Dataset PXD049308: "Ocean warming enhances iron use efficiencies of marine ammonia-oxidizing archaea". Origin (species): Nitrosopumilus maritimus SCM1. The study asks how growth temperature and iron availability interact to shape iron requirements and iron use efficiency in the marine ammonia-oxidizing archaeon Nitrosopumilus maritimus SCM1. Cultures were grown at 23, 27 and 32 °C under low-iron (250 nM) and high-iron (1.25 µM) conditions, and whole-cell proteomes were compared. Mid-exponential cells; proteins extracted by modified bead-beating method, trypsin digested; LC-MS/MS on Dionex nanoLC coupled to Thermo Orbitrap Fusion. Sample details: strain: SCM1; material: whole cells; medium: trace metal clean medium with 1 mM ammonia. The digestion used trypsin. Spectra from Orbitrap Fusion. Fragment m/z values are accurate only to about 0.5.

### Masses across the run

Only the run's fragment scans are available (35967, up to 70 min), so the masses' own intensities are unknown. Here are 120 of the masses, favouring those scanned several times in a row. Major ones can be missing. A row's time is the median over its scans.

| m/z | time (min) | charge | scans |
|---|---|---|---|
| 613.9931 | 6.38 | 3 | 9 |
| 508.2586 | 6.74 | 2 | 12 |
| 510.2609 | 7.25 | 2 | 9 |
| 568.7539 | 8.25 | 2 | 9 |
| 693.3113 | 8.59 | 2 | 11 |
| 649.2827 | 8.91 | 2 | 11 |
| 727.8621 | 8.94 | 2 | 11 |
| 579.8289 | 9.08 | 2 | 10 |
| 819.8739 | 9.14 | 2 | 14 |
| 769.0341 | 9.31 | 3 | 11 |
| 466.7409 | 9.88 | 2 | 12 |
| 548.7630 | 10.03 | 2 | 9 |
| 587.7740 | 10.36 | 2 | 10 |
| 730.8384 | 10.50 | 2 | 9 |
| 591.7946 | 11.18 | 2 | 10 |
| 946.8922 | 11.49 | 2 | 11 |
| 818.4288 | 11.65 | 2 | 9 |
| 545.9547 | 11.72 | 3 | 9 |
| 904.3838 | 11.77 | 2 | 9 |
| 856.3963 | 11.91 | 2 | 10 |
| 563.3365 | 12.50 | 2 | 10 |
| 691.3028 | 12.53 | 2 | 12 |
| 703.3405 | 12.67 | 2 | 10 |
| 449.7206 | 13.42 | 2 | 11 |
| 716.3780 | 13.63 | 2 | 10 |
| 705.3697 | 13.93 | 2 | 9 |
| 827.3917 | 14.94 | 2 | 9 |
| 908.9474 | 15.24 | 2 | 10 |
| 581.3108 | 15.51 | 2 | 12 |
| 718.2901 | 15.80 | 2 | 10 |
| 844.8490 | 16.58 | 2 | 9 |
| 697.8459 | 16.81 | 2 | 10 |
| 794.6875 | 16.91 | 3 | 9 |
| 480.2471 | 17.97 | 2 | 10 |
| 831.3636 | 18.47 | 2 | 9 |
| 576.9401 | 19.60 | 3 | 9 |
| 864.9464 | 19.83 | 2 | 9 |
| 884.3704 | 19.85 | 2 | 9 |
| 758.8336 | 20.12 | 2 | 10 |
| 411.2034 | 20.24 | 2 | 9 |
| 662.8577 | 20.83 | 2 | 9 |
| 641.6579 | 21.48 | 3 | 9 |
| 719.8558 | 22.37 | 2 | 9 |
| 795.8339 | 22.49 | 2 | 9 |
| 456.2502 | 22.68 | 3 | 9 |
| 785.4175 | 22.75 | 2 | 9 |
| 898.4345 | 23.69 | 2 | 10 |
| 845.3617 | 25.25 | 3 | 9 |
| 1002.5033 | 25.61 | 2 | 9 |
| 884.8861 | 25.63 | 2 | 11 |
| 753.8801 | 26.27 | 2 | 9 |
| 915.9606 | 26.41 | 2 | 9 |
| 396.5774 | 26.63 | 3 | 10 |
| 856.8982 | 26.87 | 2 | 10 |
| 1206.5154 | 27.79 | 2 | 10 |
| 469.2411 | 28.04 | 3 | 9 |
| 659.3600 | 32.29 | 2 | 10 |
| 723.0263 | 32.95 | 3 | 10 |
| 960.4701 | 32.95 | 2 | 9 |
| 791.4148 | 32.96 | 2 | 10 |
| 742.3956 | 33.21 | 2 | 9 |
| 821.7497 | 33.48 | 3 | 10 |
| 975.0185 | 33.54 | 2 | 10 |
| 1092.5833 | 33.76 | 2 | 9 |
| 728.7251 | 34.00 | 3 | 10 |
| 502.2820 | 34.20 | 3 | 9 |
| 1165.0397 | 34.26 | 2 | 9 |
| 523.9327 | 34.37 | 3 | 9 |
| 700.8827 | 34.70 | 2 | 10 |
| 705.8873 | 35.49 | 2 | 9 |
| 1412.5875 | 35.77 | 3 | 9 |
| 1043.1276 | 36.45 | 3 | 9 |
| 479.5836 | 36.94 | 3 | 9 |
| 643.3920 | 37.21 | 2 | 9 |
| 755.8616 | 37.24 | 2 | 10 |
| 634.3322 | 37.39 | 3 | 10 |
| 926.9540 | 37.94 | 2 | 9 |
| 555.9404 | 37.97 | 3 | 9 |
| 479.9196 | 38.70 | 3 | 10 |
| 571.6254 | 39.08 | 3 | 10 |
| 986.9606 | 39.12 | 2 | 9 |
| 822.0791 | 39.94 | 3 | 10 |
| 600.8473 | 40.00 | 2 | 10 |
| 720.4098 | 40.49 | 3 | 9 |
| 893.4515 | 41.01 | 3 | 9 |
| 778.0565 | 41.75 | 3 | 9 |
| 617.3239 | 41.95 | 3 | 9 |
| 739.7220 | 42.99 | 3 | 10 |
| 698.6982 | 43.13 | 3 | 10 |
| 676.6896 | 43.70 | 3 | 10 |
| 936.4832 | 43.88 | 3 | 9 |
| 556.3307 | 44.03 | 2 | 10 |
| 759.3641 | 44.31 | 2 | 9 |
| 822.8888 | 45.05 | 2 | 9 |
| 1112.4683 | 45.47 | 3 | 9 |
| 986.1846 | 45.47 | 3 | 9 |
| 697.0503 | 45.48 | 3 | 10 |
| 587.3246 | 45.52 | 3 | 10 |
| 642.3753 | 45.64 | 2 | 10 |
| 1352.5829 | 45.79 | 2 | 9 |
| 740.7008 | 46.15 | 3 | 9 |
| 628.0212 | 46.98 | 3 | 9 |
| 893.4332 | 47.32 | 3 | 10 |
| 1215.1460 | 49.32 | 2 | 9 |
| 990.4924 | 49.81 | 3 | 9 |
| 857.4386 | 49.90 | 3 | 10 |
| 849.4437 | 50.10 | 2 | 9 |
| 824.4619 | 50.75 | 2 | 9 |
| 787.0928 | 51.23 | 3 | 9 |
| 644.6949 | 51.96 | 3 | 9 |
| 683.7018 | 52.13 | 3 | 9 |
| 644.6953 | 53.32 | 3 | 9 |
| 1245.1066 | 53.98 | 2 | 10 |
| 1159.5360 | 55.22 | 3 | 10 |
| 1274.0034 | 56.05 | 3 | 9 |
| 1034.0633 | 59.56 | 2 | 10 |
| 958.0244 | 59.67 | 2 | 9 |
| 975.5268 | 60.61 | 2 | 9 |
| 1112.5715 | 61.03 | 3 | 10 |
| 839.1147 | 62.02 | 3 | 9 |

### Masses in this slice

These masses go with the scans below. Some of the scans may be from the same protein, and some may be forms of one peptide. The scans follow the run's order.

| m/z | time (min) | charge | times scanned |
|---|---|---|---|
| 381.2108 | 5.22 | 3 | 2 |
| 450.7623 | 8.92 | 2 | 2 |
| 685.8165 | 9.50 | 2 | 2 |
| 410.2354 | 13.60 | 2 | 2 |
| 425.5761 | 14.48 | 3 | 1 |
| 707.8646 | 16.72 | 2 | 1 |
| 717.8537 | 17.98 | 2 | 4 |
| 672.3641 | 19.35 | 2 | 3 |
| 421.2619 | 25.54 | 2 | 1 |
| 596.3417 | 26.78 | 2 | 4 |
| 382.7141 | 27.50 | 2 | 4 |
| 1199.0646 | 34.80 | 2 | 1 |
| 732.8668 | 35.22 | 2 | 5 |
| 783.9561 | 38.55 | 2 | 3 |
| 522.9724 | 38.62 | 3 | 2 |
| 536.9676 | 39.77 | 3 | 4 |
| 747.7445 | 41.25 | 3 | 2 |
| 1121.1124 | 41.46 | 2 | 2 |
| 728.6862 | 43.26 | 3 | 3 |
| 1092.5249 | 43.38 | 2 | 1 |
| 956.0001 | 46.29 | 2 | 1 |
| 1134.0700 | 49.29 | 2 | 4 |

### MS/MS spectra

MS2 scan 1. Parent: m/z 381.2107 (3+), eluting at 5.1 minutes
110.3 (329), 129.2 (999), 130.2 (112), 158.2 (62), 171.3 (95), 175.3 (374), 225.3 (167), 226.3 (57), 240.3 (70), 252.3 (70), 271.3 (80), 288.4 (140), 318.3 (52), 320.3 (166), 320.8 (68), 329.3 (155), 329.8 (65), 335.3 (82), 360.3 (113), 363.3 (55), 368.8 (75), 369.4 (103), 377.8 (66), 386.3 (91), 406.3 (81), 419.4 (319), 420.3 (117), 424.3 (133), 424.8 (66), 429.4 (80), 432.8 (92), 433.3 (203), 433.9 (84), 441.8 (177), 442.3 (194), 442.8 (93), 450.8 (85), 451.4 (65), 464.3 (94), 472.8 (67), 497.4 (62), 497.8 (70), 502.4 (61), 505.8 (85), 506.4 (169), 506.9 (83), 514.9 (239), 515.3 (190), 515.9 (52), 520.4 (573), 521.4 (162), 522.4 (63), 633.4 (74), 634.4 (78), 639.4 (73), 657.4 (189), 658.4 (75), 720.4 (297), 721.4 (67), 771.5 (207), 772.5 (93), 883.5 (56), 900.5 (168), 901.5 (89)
Candidate peptides: {"LKENHTMIR": "high"}
Matched peaks:
110.3: imm. H
158.2: y1-NH3
175.3: y1
225.3: b2-NH3
271.3: y2-NH3
288.4: y2
320.3: y5-H2O^2+
329.3: y5^2+
386.3: y6^2+
419.4: y3
420.3: y3 M+1
441.8: y7-H2O^2+
450.8: y7^2+
502.4: y4-H2O
505.8: y8-H2O^2+
514.9: y8^2+
520.4: y4
521.4: y4 M+1
639.4: y5-H2O
657.4: y5
658.4: y5 M+1
771.5: y6
772.5: y6 M+1
883.5: y7-NH3
900.5: y7
901.5: y7 M+1

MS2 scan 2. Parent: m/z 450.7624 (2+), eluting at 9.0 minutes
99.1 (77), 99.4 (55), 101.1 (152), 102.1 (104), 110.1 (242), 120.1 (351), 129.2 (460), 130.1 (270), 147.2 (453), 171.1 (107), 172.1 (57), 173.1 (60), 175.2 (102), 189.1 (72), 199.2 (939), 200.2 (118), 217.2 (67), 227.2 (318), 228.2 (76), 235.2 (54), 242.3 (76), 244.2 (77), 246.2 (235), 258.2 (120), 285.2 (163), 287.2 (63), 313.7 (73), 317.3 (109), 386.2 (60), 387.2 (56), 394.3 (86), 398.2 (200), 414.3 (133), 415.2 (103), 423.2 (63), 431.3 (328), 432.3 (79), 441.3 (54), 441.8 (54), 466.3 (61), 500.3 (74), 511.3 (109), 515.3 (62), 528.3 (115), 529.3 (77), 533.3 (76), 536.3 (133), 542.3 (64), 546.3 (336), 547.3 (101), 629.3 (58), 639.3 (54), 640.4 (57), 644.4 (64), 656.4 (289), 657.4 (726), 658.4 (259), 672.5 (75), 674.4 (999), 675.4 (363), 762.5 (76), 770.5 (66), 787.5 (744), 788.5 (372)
Candidate peptides: {"ILQDNGLK": "high"}
Matched peaks:
129.2: y1-H2O
147.2: y1
199.2: a2
227.2: b2
242.3: y2-H2O
317.3: y3
394.3: y7^2+
414.3: y4-NH3
431.3: y4
432.3: y4 M+1
441.8: precursor-H2O^2+
528.3: y5-H2O
546.3: y5
547.3: y5 M+1
656.4: y6-H2O
674.4: y6
675.4: y6 M+1
770.5: y7-NH3
787.5: y7
788.5: y7 M+1

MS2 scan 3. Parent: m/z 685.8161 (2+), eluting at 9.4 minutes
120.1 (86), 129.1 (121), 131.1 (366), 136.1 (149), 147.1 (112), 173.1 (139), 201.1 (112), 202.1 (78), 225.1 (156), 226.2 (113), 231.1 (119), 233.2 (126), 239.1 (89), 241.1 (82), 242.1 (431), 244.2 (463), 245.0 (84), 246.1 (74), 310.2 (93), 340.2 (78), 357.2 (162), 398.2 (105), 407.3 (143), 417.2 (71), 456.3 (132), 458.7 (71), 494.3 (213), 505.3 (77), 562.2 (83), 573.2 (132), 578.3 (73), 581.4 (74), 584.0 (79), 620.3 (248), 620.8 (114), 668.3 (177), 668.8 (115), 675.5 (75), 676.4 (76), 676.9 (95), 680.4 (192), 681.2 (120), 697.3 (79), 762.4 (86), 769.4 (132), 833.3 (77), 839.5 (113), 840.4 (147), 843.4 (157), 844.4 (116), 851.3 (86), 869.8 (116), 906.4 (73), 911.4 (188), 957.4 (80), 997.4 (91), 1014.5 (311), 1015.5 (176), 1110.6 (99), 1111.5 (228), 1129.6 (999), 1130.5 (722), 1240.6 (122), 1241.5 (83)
Candidate peptides: {"IQDGNYGESYPK": "high"}
Matched peaks:
129.1: y1-H2O
136.1: imm. Y
147.1: y1
225.1: b2-NH3
242.1: b2
244.2: y2
340.2: b3-NH3
357.2: b3
407.3: y3
494.3: y4
676.9: precursor-H2O^2+
680.4: y6
843.4: y7
957.4: y8
997.4: y9-NH3
1014.5: y9
1015.5: y9 M+1
1110.6: b10-NH3
1111.5: y10-H2O
1129.6: y10
1130.5: y10 M+1
1240.6: y11-NH3
1241.5: y11-NH3 M+1

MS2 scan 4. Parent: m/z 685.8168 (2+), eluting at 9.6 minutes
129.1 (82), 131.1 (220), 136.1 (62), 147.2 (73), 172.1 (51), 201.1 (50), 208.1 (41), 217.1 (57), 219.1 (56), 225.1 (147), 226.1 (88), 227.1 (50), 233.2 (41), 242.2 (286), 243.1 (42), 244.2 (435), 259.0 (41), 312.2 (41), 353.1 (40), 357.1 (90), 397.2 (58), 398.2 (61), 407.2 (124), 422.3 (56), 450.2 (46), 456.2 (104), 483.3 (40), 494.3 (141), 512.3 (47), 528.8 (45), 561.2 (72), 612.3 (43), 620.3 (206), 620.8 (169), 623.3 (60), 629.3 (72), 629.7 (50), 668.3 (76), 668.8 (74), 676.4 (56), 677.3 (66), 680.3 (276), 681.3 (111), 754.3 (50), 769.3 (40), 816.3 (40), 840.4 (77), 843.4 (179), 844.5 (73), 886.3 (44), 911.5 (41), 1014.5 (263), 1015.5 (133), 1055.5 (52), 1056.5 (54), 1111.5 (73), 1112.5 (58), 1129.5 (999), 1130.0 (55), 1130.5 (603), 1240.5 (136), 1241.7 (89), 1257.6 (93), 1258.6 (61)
The same precursor as scan 3 and at about the same time. The peaks in common include that scan's y1, y2, y3, y4, y6, y7, y9 and y10.
Candidate peptides: {"IQDGNYGESYPK": "high"}
Matched peaks:
129.1: y1-H2O
136.1: imm. Y
147.2: y1
225.1: b2-NH3
242.2: b2
244.2: y2
357.1: b3
397.2: b4-NH3
407.2: y3
422.3: y7^2+
494.3: y4
620.3: y11-H2O^2+
623.3: y5
629.3: y11^2+
680.3: y6
681.3: y6 M+1
843.4: y7
844.5: y7 M+1
1014.5: y9
1015.5: y9 M+1
1111.5: y10-H2O
1129.5: y10
1240.5: y11-NH3
1241.7: y11-NH3 M+1
1257.6: y11
1258.6: y11 M+1

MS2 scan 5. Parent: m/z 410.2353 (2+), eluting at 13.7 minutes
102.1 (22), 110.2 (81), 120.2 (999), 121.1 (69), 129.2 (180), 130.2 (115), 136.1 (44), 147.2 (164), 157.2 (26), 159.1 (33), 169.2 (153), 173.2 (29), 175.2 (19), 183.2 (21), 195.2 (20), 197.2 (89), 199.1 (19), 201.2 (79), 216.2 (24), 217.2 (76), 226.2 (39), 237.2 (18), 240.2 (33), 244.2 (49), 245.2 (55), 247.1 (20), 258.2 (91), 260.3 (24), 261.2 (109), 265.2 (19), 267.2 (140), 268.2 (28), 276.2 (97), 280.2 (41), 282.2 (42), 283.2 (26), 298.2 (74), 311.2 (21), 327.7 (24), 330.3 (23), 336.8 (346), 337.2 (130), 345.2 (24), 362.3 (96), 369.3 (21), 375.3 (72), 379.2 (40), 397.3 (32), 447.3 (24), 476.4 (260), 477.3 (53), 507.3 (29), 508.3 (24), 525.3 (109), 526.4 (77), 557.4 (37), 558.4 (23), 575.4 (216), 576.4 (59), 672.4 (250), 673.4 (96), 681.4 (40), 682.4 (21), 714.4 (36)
Candidate peptides: {"FPVTVEK": "high"}
Matched peaks:
129.2: y1-H2O
147.2: y1
217.2: a2
245.2: b2
258.2: y2-H2O
276.2: y2
336.8: y6^2+
375.3: y3
476.4: y4
477.3: y4 M+1
557.4: y5-H2O
575.4: y5
576.4: y5 M+1
672.4: y6

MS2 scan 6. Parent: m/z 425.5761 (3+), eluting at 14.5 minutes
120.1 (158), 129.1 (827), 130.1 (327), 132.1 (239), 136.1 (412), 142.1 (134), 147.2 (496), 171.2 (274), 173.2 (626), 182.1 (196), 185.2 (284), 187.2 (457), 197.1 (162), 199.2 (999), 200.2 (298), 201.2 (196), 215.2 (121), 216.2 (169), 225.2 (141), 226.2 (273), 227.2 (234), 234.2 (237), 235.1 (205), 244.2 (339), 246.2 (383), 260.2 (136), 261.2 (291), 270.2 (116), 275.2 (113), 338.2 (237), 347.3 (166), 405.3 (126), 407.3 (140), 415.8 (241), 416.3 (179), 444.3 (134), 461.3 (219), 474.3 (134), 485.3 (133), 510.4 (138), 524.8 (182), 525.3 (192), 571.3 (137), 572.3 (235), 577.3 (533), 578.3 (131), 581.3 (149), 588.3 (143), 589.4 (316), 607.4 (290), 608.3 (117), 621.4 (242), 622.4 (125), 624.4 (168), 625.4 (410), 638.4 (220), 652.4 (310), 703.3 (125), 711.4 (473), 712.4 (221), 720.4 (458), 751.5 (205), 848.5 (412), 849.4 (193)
Candidate peptides: {"IITVHSSLYNK": "high"}
Matched peaks:
129.1: y1-H2O
136.1: imm. Y
147.2: y1
199.2: a2
261.2: y2
407.3: y3-NH3
474.3: y8^2+
524.8: y9^2+
581.3: y10^2+
624.4: y5
711.4: y6
712.4: y6 M+1
848.5: y7
849.4: y7 M+1

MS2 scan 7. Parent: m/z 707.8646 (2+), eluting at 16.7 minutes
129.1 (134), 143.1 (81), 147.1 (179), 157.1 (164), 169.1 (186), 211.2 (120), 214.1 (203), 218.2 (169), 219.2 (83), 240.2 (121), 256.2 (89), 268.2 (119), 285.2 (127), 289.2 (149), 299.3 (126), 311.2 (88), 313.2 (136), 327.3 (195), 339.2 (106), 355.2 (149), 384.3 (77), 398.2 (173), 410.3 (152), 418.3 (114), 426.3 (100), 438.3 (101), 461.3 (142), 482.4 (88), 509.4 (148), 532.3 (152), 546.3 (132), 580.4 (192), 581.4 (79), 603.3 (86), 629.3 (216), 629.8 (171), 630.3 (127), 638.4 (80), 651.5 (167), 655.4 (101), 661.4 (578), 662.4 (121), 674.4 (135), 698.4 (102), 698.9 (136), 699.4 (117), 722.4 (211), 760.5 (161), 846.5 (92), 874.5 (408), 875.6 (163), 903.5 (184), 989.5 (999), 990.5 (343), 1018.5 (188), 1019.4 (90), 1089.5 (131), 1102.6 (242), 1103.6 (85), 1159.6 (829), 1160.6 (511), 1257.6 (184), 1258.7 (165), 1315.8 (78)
Candidate peptides: {"VGVGLDNVDQEAAK": "high"}
Matched peaks:
129.1: a2 or y1-H2O
147.1: y1
157.1: b2
218.2: y2
256.2: b3
285.2: a4
289.2: y3
313.2: b4
398.2: a5
418.3: y4
426.3: b5
546.3: y5
580.4: y11^2+
629.8: y12^2+
638.4: b7-NH3
655.4: b7
661.4: y6
662.4: y6 M+1
698.9: precursor-H2O^2+
760.5: y7
874.5: y8
875.6: y8 M+1
989.5: y9
990.5: y9 M+1
1102.6: y10
1103.6: y10 M+1
1159.6: y11
1160.6: y11 M+1
1258.7: y12
1315.8: y13

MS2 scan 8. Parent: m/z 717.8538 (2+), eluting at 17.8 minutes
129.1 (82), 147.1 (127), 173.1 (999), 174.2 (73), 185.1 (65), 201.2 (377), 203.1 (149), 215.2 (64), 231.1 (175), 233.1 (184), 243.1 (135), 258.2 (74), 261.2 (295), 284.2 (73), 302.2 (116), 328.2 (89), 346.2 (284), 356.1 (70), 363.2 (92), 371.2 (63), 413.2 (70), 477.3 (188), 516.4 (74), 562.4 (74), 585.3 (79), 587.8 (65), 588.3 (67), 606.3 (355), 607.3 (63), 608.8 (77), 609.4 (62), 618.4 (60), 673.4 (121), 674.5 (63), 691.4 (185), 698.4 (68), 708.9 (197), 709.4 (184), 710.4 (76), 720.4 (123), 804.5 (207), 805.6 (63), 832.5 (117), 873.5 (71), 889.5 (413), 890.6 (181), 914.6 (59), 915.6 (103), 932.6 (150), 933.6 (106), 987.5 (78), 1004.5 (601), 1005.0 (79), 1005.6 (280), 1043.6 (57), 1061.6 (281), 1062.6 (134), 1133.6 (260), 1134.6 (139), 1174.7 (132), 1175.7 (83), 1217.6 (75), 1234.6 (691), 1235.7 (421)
Candidate peptides: {"SITEDGLIENSEK": "high"}
Matched peaks:
129.1: y1-H2O
147.1: y1
173.1: a2
201.2: b2
258.2: y2-H2O
284.2: b3-H2O
302.2: b3
346.2: y3-NH3
363.2: y3
413.2: b4-H2O
477.3: y4
585.3: b6-H2O
588.3: y5-H2O
606.3: y5
607.3: y5 M+1
608.8: y11-H2O^2+
698.4: b7-H2O
708.9: precursor-H2O^2+
832.5: y7
889.5: y8
890.6: y8 M+1
987.5: y9-NH3
1004.5: y9
1133.6: y10
1134.6: y10 M+1
1217.6: y11-NH3
1234.6: y11
1235.7: y11 M+1

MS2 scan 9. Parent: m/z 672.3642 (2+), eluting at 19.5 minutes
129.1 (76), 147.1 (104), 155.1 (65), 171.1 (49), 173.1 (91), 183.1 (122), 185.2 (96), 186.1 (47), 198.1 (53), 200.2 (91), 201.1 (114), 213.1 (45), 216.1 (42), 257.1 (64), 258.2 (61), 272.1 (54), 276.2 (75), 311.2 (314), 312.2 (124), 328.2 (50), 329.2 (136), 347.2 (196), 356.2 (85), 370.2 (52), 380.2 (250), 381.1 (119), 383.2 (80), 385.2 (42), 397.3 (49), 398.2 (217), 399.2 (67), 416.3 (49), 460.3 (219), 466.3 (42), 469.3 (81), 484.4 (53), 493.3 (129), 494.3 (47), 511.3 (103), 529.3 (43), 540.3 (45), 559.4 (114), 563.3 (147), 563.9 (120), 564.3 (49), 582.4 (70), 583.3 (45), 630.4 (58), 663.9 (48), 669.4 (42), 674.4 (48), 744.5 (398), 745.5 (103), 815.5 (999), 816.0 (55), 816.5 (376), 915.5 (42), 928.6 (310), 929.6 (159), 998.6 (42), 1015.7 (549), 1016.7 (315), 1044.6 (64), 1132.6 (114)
Candidate peptides: {"EAQSLAANVIAEK": "high"}
Matched peaks:
129.1: y1-H2O
147.1: y1
173.1: a2
183.1: b2-H2O
201.1: b2
276.2: y2
311.2: b3-H2O
329.2: b3
347.2: y3
398.2: b4-H2O
416.3: b4
460.3: y4
511.3: b5-H2O
529.3: b5
559.4: y5
563.3: y11-H2O^2+
582.4: b6-H2O
744.5: y7
745.5: y7 M+1
815.5: y8
928.6: y9
929.6: y9 M+1
998.6: y10-NH3
1015.7: y10
1016.7: y10 M+1

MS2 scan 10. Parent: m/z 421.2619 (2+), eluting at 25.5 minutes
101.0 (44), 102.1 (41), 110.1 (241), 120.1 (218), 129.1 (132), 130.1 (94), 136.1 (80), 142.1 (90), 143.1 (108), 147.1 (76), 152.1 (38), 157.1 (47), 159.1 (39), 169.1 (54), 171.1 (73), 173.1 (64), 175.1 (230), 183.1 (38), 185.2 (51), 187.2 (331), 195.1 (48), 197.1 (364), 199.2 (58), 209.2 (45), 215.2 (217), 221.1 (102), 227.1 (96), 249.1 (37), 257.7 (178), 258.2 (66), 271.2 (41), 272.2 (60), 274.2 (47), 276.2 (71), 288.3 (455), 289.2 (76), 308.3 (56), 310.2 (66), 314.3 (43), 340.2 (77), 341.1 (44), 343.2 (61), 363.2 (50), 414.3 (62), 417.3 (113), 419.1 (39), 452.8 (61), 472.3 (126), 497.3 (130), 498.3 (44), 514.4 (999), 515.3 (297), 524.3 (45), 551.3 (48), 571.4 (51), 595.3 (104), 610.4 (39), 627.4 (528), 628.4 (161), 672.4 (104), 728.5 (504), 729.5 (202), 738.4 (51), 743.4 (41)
Candidate peptides: {"ITLPEIR": "high"}
Matched peaks:
175.1: y1
187.2: a2
197.1: b2-H2O
215.2: b2
257.7: y4^2+
271.2: y2-NH3
288.3: y2
310.2: b3-H2O
314.3: y5^2+
417.3: y3
497.3: y4-NH3
498.3: y4-NH3 M+1
514.4: y4
515.3: y4 M+1
610.4: y5-NH3
627.4: y5
628.4: y5 M+1
728.5: y6
729.5: y6 M+1

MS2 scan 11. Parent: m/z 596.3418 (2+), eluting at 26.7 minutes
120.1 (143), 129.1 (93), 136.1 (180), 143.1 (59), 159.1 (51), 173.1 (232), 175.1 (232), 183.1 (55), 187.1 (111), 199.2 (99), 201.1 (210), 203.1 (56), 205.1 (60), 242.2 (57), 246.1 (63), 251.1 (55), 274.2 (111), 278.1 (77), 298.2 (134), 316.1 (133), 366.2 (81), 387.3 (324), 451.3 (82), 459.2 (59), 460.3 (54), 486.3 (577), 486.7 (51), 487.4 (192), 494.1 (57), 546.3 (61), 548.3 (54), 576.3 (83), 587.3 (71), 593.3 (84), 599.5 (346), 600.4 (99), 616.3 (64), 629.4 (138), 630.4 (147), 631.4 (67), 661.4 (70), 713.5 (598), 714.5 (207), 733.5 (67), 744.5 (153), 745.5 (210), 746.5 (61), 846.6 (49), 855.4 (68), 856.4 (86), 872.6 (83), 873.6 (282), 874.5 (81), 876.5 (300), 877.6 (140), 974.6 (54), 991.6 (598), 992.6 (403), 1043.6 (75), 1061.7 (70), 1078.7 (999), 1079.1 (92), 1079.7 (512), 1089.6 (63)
Candidate peptides: {"ISDYNIVIVR": "high"}
Matched peaks:
136.1: imm. Y
173.1: a2
175.1: y1
183.1: b2-H2O
201.1: b2
274.2: y2
298.2: b3-H2O
316.1: b3
387.3: y3
486.3: y4
576.3: b5-NH3
587.3: precursor-H2O^2+
593.3: b5
599.5: y5
600.4: y5 M+1
713.5: y6
714.5: y6 M+1
876.5: y7
877.6: y7 M+1
974.6: y8-NH3
991.6: y8
992.6: y8 M+1
1061.7: y9-NH3
1078.7: y9

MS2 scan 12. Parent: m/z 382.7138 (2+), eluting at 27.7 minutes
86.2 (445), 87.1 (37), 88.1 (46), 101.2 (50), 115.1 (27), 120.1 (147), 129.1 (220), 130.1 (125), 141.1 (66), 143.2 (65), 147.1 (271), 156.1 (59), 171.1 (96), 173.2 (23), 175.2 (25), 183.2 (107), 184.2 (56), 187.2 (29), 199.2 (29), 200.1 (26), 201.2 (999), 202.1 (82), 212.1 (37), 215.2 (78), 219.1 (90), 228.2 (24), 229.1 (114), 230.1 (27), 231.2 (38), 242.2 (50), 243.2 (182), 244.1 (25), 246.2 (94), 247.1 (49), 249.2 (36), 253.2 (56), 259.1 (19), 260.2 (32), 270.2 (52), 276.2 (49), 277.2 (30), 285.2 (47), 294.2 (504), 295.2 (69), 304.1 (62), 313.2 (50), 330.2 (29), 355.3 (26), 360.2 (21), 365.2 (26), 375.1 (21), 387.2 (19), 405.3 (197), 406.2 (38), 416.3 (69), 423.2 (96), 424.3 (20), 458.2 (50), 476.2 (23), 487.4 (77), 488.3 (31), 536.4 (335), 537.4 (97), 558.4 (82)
Candidate peptides: no reliable match

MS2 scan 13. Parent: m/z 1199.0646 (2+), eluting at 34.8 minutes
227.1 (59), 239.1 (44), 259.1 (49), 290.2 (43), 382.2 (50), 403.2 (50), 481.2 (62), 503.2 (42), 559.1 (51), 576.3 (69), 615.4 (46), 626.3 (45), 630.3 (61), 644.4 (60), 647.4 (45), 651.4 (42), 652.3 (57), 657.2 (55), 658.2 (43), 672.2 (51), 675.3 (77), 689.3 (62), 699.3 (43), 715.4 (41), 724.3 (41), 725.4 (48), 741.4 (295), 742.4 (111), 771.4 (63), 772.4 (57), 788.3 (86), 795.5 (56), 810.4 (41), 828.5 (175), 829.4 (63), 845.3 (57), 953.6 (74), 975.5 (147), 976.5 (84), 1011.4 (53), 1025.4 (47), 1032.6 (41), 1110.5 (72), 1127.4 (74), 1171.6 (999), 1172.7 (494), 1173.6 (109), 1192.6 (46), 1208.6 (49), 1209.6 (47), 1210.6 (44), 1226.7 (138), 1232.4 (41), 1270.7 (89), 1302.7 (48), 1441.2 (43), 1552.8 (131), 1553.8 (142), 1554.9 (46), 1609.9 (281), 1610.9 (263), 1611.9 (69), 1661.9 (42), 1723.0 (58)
Candidate peptides: {"VDGNC[Carbamidomethyl]EIGPNAVPVFSPYGYNK": "fairly high"}
Matched peaks:
481.2: y4
626.3: y5-H2O
644.4: y5
647.4: a6
657.2: b6-H2O
675.3: b6
724.3: y6-NH3
741.4: y6
742.4: y6 M+1
771.4: b7-NH3
788.3: b7
810.4: y7-H2O
828.5: y7
829.4: y7 M+1
845.3: b8
975.5: y8
976.5: y8 M+1
1110.5: b11-NH3
1127.4: b11
1171.6: y10
1172.7: y10 M+1
1208.6: b12-H2O
1226.7: b12
1270.7: y11
1552.8: y14
1553.8: y14 M+1
1609.9: y15
1610.9: y15 M+1
1723.0: y16

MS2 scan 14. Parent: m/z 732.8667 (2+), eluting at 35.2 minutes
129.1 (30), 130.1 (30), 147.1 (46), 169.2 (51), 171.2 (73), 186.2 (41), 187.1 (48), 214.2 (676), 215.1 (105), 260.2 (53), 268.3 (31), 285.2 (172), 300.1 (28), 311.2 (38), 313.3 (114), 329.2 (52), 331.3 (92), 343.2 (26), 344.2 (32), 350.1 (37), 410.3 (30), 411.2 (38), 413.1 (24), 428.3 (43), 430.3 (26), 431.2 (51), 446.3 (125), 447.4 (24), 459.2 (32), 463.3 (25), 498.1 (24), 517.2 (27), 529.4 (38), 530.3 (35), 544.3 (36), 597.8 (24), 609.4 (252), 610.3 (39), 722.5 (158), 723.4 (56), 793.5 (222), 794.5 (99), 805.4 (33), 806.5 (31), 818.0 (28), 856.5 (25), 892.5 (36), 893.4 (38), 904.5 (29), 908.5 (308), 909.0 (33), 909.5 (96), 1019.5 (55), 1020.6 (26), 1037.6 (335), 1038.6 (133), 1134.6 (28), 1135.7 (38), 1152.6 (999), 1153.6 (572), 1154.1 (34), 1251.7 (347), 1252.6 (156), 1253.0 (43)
Candidate peptides: {"GGVVDEDALYDALK": "high"}
Matched peaks:
129.1: y1-H2O
130.1: y1-NH3
147.1: y1
186.2: a3
214.2: b3
260.2: y2
285.2: a4
313.3: b4
331.3: y3
410.3: b5-H2O
446.3: y4
447.4: y4 M+1
529.4: a6
609.4: y5
610.3: y5 M+1
722.5: y6
723.4: y6 M+1
793.5: y7
794.5: y7 M+1
856.5: b9
908.5: y8
1037.6: y9
1038.6: y9 M+1
1152.6: y10
1153.6: y10 M+1
1251.7: y11
1252.6: y11 M+1

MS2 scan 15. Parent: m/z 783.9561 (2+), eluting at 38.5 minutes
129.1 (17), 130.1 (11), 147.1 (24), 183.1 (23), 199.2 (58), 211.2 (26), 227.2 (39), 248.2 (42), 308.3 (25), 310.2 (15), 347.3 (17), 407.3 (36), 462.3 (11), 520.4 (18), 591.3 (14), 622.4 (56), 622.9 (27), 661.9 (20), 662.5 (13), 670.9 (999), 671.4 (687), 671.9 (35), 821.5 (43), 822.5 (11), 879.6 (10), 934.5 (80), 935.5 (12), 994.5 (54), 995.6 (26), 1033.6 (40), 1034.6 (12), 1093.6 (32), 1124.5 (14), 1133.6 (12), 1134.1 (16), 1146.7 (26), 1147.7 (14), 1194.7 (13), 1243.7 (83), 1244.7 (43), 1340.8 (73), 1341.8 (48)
Candidate peptides: {"ILPPLVITEEDVTK": "high"}
Matched peaks:
129.1: y1-H2O
147.1: y1
199.2: a2
227.2: b2
248.2: y2
347.3: y3
462.3: y4
591.3: y5
622.4: y11^2+
661.9: y12-H2O^2+
670.9: y12^2+
821.5: y7
822.5: y7 M+1
934.5: y8
935.5: y8 M+1
1033.6: y9
1034.6: y9 M+1
1146.7: y10
1147.7: y10 M+1
1243.7: y11
1244.7: y11 M+1
1340.8: y12
1341.8: y12 M+1

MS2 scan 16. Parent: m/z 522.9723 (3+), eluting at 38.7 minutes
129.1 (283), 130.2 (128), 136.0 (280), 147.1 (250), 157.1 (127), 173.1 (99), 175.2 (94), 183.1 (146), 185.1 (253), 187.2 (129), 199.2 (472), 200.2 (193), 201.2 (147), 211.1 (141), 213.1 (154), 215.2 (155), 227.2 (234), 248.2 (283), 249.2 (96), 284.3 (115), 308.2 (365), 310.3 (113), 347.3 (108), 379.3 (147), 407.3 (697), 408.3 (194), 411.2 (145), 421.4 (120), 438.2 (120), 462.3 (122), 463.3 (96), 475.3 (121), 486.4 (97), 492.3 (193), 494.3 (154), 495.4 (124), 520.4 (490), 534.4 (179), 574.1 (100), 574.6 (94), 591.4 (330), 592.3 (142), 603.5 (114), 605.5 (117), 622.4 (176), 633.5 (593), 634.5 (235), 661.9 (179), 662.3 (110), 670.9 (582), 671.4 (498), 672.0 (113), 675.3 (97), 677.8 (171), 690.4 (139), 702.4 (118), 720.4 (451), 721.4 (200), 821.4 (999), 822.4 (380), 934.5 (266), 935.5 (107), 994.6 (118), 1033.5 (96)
Same neutral mass as scan 15, in a different charge state and at about the same time. Recurring here: that scan's y3, y4, y5, y7, y8, y9, y11^2+ and y12^2+.
Candidate peptides: {"ILPPLVITEEDVTK": "high"}
Matched peaks:
147.1: y1
199.2: a2
227.2: b2
248.2: y2
347.3: y3
411.2: y7^2+
421.4: b4
462.3: y4
534.4: b5
574.1: y10^2+
591.4: y5
592.3: y5 M+1
605.5: a6
622.4: y11^2+
633.5: b6
634.5: b6 M+1
670.9: y12^2+
720.4: y6
721.4: y6 M+1
821.4: y7
822.4: y7 M+1
934.5: y8
935.5: y8 M+1
1033.5: y9

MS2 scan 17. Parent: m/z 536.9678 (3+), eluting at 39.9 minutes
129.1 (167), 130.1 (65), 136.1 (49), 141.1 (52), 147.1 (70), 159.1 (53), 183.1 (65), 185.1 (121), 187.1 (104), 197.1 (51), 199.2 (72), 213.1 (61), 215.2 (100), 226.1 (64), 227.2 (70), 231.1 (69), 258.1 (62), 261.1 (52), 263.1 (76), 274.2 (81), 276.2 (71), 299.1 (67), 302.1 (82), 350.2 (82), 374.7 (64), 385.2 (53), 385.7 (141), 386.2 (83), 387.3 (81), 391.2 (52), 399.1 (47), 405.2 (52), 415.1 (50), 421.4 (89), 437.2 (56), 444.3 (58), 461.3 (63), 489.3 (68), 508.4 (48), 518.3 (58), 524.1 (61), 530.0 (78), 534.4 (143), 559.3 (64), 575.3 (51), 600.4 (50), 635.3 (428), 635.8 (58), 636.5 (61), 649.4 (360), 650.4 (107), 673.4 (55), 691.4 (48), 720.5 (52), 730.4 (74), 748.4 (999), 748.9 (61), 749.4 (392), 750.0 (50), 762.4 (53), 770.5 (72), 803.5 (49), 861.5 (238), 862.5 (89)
Candidate peptides: {"VLHALDVILTEEEK": "high"}
Matched peaks:
129.1: y1-H2O
147.1: y1
213.1: b2
258.1: y2-H2O
276.2: y2
350.2: b3
405.2: y3
421.4: b4
534.4: b5
635.3: y5
649.4: b6
650.4: b6 M+1
748.4: y6
861.5: b8 or y7

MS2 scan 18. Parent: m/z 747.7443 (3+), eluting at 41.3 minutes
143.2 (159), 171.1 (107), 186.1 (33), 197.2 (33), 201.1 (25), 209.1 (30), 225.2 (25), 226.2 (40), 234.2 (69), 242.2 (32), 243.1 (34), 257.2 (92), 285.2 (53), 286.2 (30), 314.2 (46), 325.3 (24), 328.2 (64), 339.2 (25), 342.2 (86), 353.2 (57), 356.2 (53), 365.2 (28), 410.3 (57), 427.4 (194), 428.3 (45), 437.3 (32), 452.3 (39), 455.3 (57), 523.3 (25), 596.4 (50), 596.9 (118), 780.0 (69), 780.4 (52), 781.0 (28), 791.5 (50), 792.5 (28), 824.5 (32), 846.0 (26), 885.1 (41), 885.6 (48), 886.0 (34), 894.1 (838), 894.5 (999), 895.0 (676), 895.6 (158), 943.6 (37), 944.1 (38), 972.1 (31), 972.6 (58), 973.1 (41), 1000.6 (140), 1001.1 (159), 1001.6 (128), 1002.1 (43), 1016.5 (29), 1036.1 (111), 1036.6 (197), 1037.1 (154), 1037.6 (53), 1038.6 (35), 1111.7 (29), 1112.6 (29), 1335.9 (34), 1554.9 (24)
Candidate peptides: {"GIAGGVPMGATLVRPDILASMSK": "fairly high"}
Matched peaks:
143.2: a2
171.1: b2
234.2: y2
242.2: b3
328.2: a5
342.2: b8^2+
356.2: b5
365.2: y3
427.4: a6
437.3: b6-H2O
452.3: y4
455.3: b6
523.3: y5
780.0: y15^2+
894.1: y17^2+
972.1: y19^2+
1000.6: y20^2+
1036.1: y21^2+

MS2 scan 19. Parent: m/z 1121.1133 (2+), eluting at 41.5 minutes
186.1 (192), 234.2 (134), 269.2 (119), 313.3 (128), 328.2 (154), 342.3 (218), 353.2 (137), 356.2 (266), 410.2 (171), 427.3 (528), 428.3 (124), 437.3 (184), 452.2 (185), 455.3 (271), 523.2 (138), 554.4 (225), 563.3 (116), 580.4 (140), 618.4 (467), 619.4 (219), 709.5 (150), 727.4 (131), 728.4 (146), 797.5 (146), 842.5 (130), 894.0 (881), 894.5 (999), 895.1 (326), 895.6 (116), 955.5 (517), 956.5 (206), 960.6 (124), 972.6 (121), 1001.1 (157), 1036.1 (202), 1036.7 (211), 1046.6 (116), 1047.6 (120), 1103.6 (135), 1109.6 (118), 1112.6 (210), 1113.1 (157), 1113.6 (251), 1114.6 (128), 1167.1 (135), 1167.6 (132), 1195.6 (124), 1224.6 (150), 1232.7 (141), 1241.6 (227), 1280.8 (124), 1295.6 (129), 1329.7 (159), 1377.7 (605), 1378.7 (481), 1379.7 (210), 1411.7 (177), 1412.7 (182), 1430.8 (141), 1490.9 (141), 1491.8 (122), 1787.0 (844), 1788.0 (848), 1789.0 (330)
The same neutral mass as scan 18, in a different charge state and at about the same time. Shared peaks include scan 18's b5, b6, y2, y4, y5, y17^2+ and y21^2+.
Candidate peptides: {"GIAGGVPMGATLVRPDILASMSK": "high"}
Matched peaks:
234.2: y2
328.2: a5
356.2: b5
427.3: a6
437.3: b6-H2O
452.2: y4
455.3: b6
523.2: y5
894.0: y17^2+
1036.1: y21^2+
1280.8: b14
1329.7: y12
1377.7: b15
1378.7: b15 M+1
1430.8: y13
1787.0: y17
1788.0: y17 M+1

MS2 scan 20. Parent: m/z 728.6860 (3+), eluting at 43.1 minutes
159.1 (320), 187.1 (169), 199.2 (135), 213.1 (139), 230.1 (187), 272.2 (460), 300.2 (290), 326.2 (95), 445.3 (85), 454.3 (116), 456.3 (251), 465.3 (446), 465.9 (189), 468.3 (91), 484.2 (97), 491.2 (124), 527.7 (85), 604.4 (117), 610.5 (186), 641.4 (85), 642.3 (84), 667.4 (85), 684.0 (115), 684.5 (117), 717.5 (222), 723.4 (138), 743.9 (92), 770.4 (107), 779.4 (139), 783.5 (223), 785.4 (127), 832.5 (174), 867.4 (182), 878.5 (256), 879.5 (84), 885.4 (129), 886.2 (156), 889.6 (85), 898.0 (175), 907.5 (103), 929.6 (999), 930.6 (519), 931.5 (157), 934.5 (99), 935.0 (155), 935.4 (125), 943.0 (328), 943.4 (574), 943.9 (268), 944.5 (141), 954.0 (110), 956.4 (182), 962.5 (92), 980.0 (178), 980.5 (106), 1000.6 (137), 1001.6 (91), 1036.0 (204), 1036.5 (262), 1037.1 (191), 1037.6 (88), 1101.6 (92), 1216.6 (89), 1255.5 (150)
Candidate peptides: {"LWAC[Carbamidomethyl]DHWNTAPDILC[Carbamidomethyl]LAK": "high"}
Matched peaks:
159.1: imm. W
272.2: a2
300.2: b2
465.3: y8^2+
491.2: y4
604.4: y5
717.5: y6
783.5: b6
832.5: y7
907.5: y15^2+
929.6: y8
930.6: y8 M+1
943.4: y16^2+
1000.6: y9
1001.6: y9 M+1
1036.0: y17^2+
1101.6: y10
1255.5: b10

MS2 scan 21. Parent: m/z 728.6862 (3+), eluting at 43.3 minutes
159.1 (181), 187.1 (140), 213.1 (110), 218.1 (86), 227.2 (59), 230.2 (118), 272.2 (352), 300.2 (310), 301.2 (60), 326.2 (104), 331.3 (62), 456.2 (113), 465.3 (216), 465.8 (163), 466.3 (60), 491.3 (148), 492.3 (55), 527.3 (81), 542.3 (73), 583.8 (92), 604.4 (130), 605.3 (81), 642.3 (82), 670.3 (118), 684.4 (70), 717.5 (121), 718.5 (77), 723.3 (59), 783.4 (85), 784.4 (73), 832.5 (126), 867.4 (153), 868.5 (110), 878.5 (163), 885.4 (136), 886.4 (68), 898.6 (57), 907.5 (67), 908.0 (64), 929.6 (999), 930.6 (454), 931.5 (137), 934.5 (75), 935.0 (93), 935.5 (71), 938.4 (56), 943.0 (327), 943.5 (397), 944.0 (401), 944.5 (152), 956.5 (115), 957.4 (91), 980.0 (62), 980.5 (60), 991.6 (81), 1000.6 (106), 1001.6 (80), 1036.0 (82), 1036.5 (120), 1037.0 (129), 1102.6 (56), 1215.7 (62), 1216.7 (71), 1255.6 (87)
Same precursor as scan 20 and at about the same time. Shared peaks include scan 20's y6, y7, y8, y8^2+, y9, y15^2+, y16^2+ and y17^2+.
Candidate peptides: {"LWAC[Carbamidomethyl]DHWNTAPDILC[Carbamidomethyl]LAK": "high"}
Matched peaks:
159.1: imm. W
218.1: y2
272.2: a2
300.2: b2
331.3: y3
465.3: y8^2+
491.3: y4
492.3: y4 M+1
583.8: b9-H2O^2+
604.4: y5
717.5: y6
783.4: b6
832.5: y7
898.6: y15-H2O^2+
907.5: y15^2+
929.6: y8
930.6: y8 M+1
943.0: y16^2+
1000.6: y9
1001.6: y9 M+1
1036.0: y17^2+
1215.7: y11
1255.6: b10

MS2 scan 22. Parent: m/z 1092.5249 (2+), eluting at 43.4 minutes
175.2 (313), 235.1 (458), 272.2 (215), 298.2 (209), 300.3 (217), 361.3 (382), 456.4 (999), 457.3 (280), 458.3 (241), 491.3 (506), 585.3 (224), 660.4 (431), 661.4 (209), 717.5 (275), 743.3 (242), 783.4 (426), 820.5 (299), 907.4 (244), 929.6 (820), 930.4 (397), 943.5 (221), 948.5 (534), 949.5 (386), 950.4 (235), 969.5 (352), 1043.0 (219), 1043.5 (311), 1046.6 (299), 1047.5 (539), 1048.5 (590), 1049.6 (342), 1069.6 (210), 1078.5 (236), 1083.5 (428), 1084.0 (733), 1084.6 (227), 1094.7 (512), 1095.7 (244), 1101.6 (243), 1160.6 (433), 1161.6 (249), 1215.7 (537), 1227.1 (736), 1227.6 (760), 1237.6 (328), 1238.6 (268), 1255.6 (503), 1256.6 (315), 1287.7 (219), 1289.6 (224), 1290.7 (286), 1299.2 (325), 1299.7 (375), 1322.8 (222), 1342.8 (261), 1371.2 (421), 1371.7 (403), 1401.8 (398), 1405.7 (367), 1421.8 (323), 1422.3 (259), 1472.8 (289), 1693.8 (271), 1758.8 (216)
The same neutral mass as scan 20, in a different charge state and at about the same time. The peaks in common include that scan's b2, b6, b10, y4, y6, y8, y10 and y15^2+.
Candidate peptides: {"LWAC[Carbamidomethyl]DHWNTAPDILC[Carbamidomethyl]LAK": "fairly high"}
Matched peaks:
272.2: a2
300.3: b2
491.3: y4
717.5: y6
783.4: b6
907.4: y15^2+
929.6: y8
930.4: y8 M+1
969.5: b7
1101.6: y10
1215.7: y11
1237.6: b10-H2O
1255.6: b10
1256.6: b10 M+1
1401.8: y12
1693.8: b14

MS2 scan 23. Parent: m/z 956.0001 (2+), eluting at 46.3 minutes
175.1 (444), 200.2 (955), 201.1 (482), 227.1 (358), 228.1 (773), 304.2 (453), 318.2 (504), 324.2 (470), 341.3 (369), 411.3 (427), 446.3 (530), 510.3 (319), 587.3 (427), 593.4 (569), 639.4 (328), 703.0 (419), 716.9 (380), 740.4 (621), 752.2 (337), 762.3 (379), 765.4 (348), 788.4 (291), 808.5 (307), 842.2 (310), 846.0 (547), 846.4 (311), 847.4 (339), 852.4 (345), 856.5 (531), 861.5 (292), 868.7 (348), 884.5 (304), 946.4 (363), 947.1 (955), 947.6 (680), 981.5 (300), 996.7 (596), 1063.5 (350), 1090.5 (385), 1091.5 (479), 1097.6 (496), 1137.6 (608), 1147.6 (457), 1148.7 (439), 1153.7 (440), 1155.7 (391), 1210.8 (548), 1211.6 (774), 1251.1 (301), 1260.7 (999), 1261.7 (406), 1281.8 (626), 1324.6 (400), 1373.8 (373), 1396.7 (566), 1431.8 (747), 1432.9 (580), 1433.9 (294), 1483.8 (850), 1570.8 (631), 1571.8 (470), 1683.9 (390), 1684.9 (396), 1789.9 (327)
Candidate peptides: {"QVISSDAGTALQFFGIEK": "high"}
Matched peaks:
200.2: a2
228.1: b2
341.3: b3
411.3: b4-NH3
446.3: y4
593.4: y5
740.4: y6
947.1: precursor-H2O^2+
981.5: y8
1153.7: y10
1210.8: y11
1281.8: y12
1396.7: y13
1483.8: y14
1570.8: y15
1571.8: y15 M+1
1683.9: y16
1684.9: y16 M+1

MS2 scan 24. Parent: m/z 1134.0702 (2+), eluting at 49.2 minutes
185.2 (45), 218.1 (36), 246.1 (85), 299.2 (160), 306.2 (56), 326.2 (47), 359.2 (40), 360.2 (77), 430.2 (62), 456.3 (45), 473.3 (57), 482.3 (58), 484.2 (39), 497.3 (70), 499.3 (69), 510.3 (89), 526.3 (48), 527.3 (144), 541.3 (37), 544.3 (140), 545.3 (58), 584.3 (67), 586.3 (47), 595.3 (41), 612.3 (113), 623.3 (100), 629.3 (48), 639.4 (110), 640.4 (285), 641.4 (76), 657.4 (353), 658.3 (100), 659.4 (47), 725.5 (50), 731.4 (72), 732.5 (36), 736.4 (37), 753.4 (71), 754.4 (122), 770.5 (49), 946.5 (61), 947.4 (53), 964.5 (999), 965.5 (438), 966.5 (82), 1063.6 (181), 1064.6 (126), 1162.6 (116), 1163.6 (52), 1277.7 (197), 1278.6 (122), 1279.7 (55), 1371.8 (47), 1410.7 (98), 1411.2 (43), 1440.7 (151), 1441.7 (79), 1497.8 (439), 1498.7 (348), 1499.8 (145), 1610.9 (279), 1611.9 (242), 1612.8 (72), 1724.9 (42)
Candidate peptides: {"ALNMNIIGYDVVPIDEEFSK": "high"}
Matched peaks:
185.2: b2
299.2: b3
430.2: b4
510.3: y4
526.3: b5-H2O
527.3: b5-NH3
544.3: b5
545.3: b5 M+1
629.3: a6
639.4: y5 or b6-H2O
640.4: b6-NH3
641.4: b6-NH3 M+1
657.4: b6
658.3: b6 M+1
736.4: y6-H2O
753.4: b7-NH3
754.4: y6
770.5: b7
946.5: y8-H2O
964.5: y8
965.5: y8 M+1
1063.6: y9
1064.6: y9 M+1
1162.6: y10
1163.6: y10 M+1
1277.7: y11
1278.6: y11 M+1
1440.7: y12
1441.7: y12 M+1
1497.8: y13
1498.7: y13 M+1
1610.9: y14

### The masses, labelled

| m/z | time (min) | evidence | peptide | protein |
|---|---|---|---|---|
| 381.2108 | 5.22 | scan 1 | LKENHTMIR | lysJ |
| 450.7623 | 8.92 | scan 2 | ILQDNGLK | D-isomer specific 2-hydroxyacid dehydrogenase NAD-binding (A9A1H5) |
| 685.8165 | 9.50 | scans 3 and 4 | IQDGNYGESYPK | Restriction modification system DNA specificity domain (A9A374) |
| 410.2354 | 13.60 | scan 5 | FPVTVEK | lysJ |
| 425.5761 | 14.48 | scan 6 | IITVHSSLYNK | lysJ |
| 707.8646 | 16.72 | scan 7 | VGVGLDNVDQEAAK | D-isomer specific 2-hydroxyacid dehydrogenase NAD-binding (A9A1H5) |
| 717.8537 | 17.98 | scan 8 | SITEDGLIENSEK | lysJ |
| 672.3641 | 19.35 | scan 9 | EAQSLAANVIAEK | D-isomer specific 2-hydroxyacid dehydrogenase NAD-binding (A9A1H5) |
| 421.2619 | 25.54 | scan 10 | ITLPEIR | Restriction modification system DNA specificity domain (A9A374) |
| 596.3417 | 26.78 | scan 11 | ISDYNIVIVR | D-isomer specific 2-hydroxyacid dehydrogenase NAD-binding (A9A1H5) |
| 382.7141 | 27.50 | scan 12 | unknown | - |
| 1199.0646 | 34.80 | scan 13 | VDGNC[Carbamidomethyl]EIGPNAVPVFSPYGYNK | FAD dependent oxidoreductase (A9A5A6) |
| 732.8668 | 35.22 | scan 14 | GGVVDEDALYDALK | D-isomer specific 2-hydroxyacid dehydrogenase NAD-binding (A9A1H5) |
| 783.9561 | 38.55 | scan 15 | ILPPLVITEEDVTK | lysJ |
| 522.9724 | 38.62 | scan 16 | ILPPLVITEEDVTK | lysJ |
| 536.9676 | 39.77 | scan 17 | VLHALDVILTEEEK | lysJ |
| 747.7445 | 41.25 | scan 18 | GIAGGVPMGATLVRPDILASMSK | lysJ |
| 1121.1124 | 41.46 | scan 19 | GIAGGVPMGATLVRPDILASMSK | lysJ |
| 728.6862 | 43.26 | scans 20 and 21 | LWAC[Carbamidomethyl]DHWNTAPDILC[Carbamidomethyl]LAK | lysJ |
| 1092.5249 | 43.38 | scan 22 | LWAC[Carbamidomethyl]DHWNTAPDILC[Carbamidomethyl]LAK | lysJ |
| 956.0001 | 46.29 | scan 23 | QVISSDAGTALQFFGIEK | Restriction modification system DNA specificity domain (A9A374) |
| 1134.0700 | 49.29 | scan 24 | ALNMNIIGYDVVPIDEEFSK | D-isomer specific 2-hydroxyacid dehydrogenase NAD-binding (A9A1H5) |

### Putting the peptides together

- Scans 1, 5, 6, 8, 15, 16, 17, 18, 19, 20, 21 and 22: 8 peptides of Putative [LysW]-aminoadipate semialdehyde/glutamate semialdehyde transaminase (lysJ, A9A1K8). These scans cover residues 14-20, 64-74, 224-264, 287-299, 311-319 and 360-387 of its 393 residues.
- Scans 2, 7, 9, 11, 14 and 24: 6 peptides of D-isomer specific 2-hydroxyacid dehydrogenase NAD-binding (Nmar_1258, A9A1H5). These scans cover residues 20-27, 43-52, 74-87, 164-183, 236-249 and 289-301 of its 310 residues.
- Scans 3, 4, 10 and 23: 3 peptides of Restriction modification system DNA specificity domain (Nmar_0607, A9A374). These scans cover residues 35-46, 149-166 and 172-178 of its 438 residues.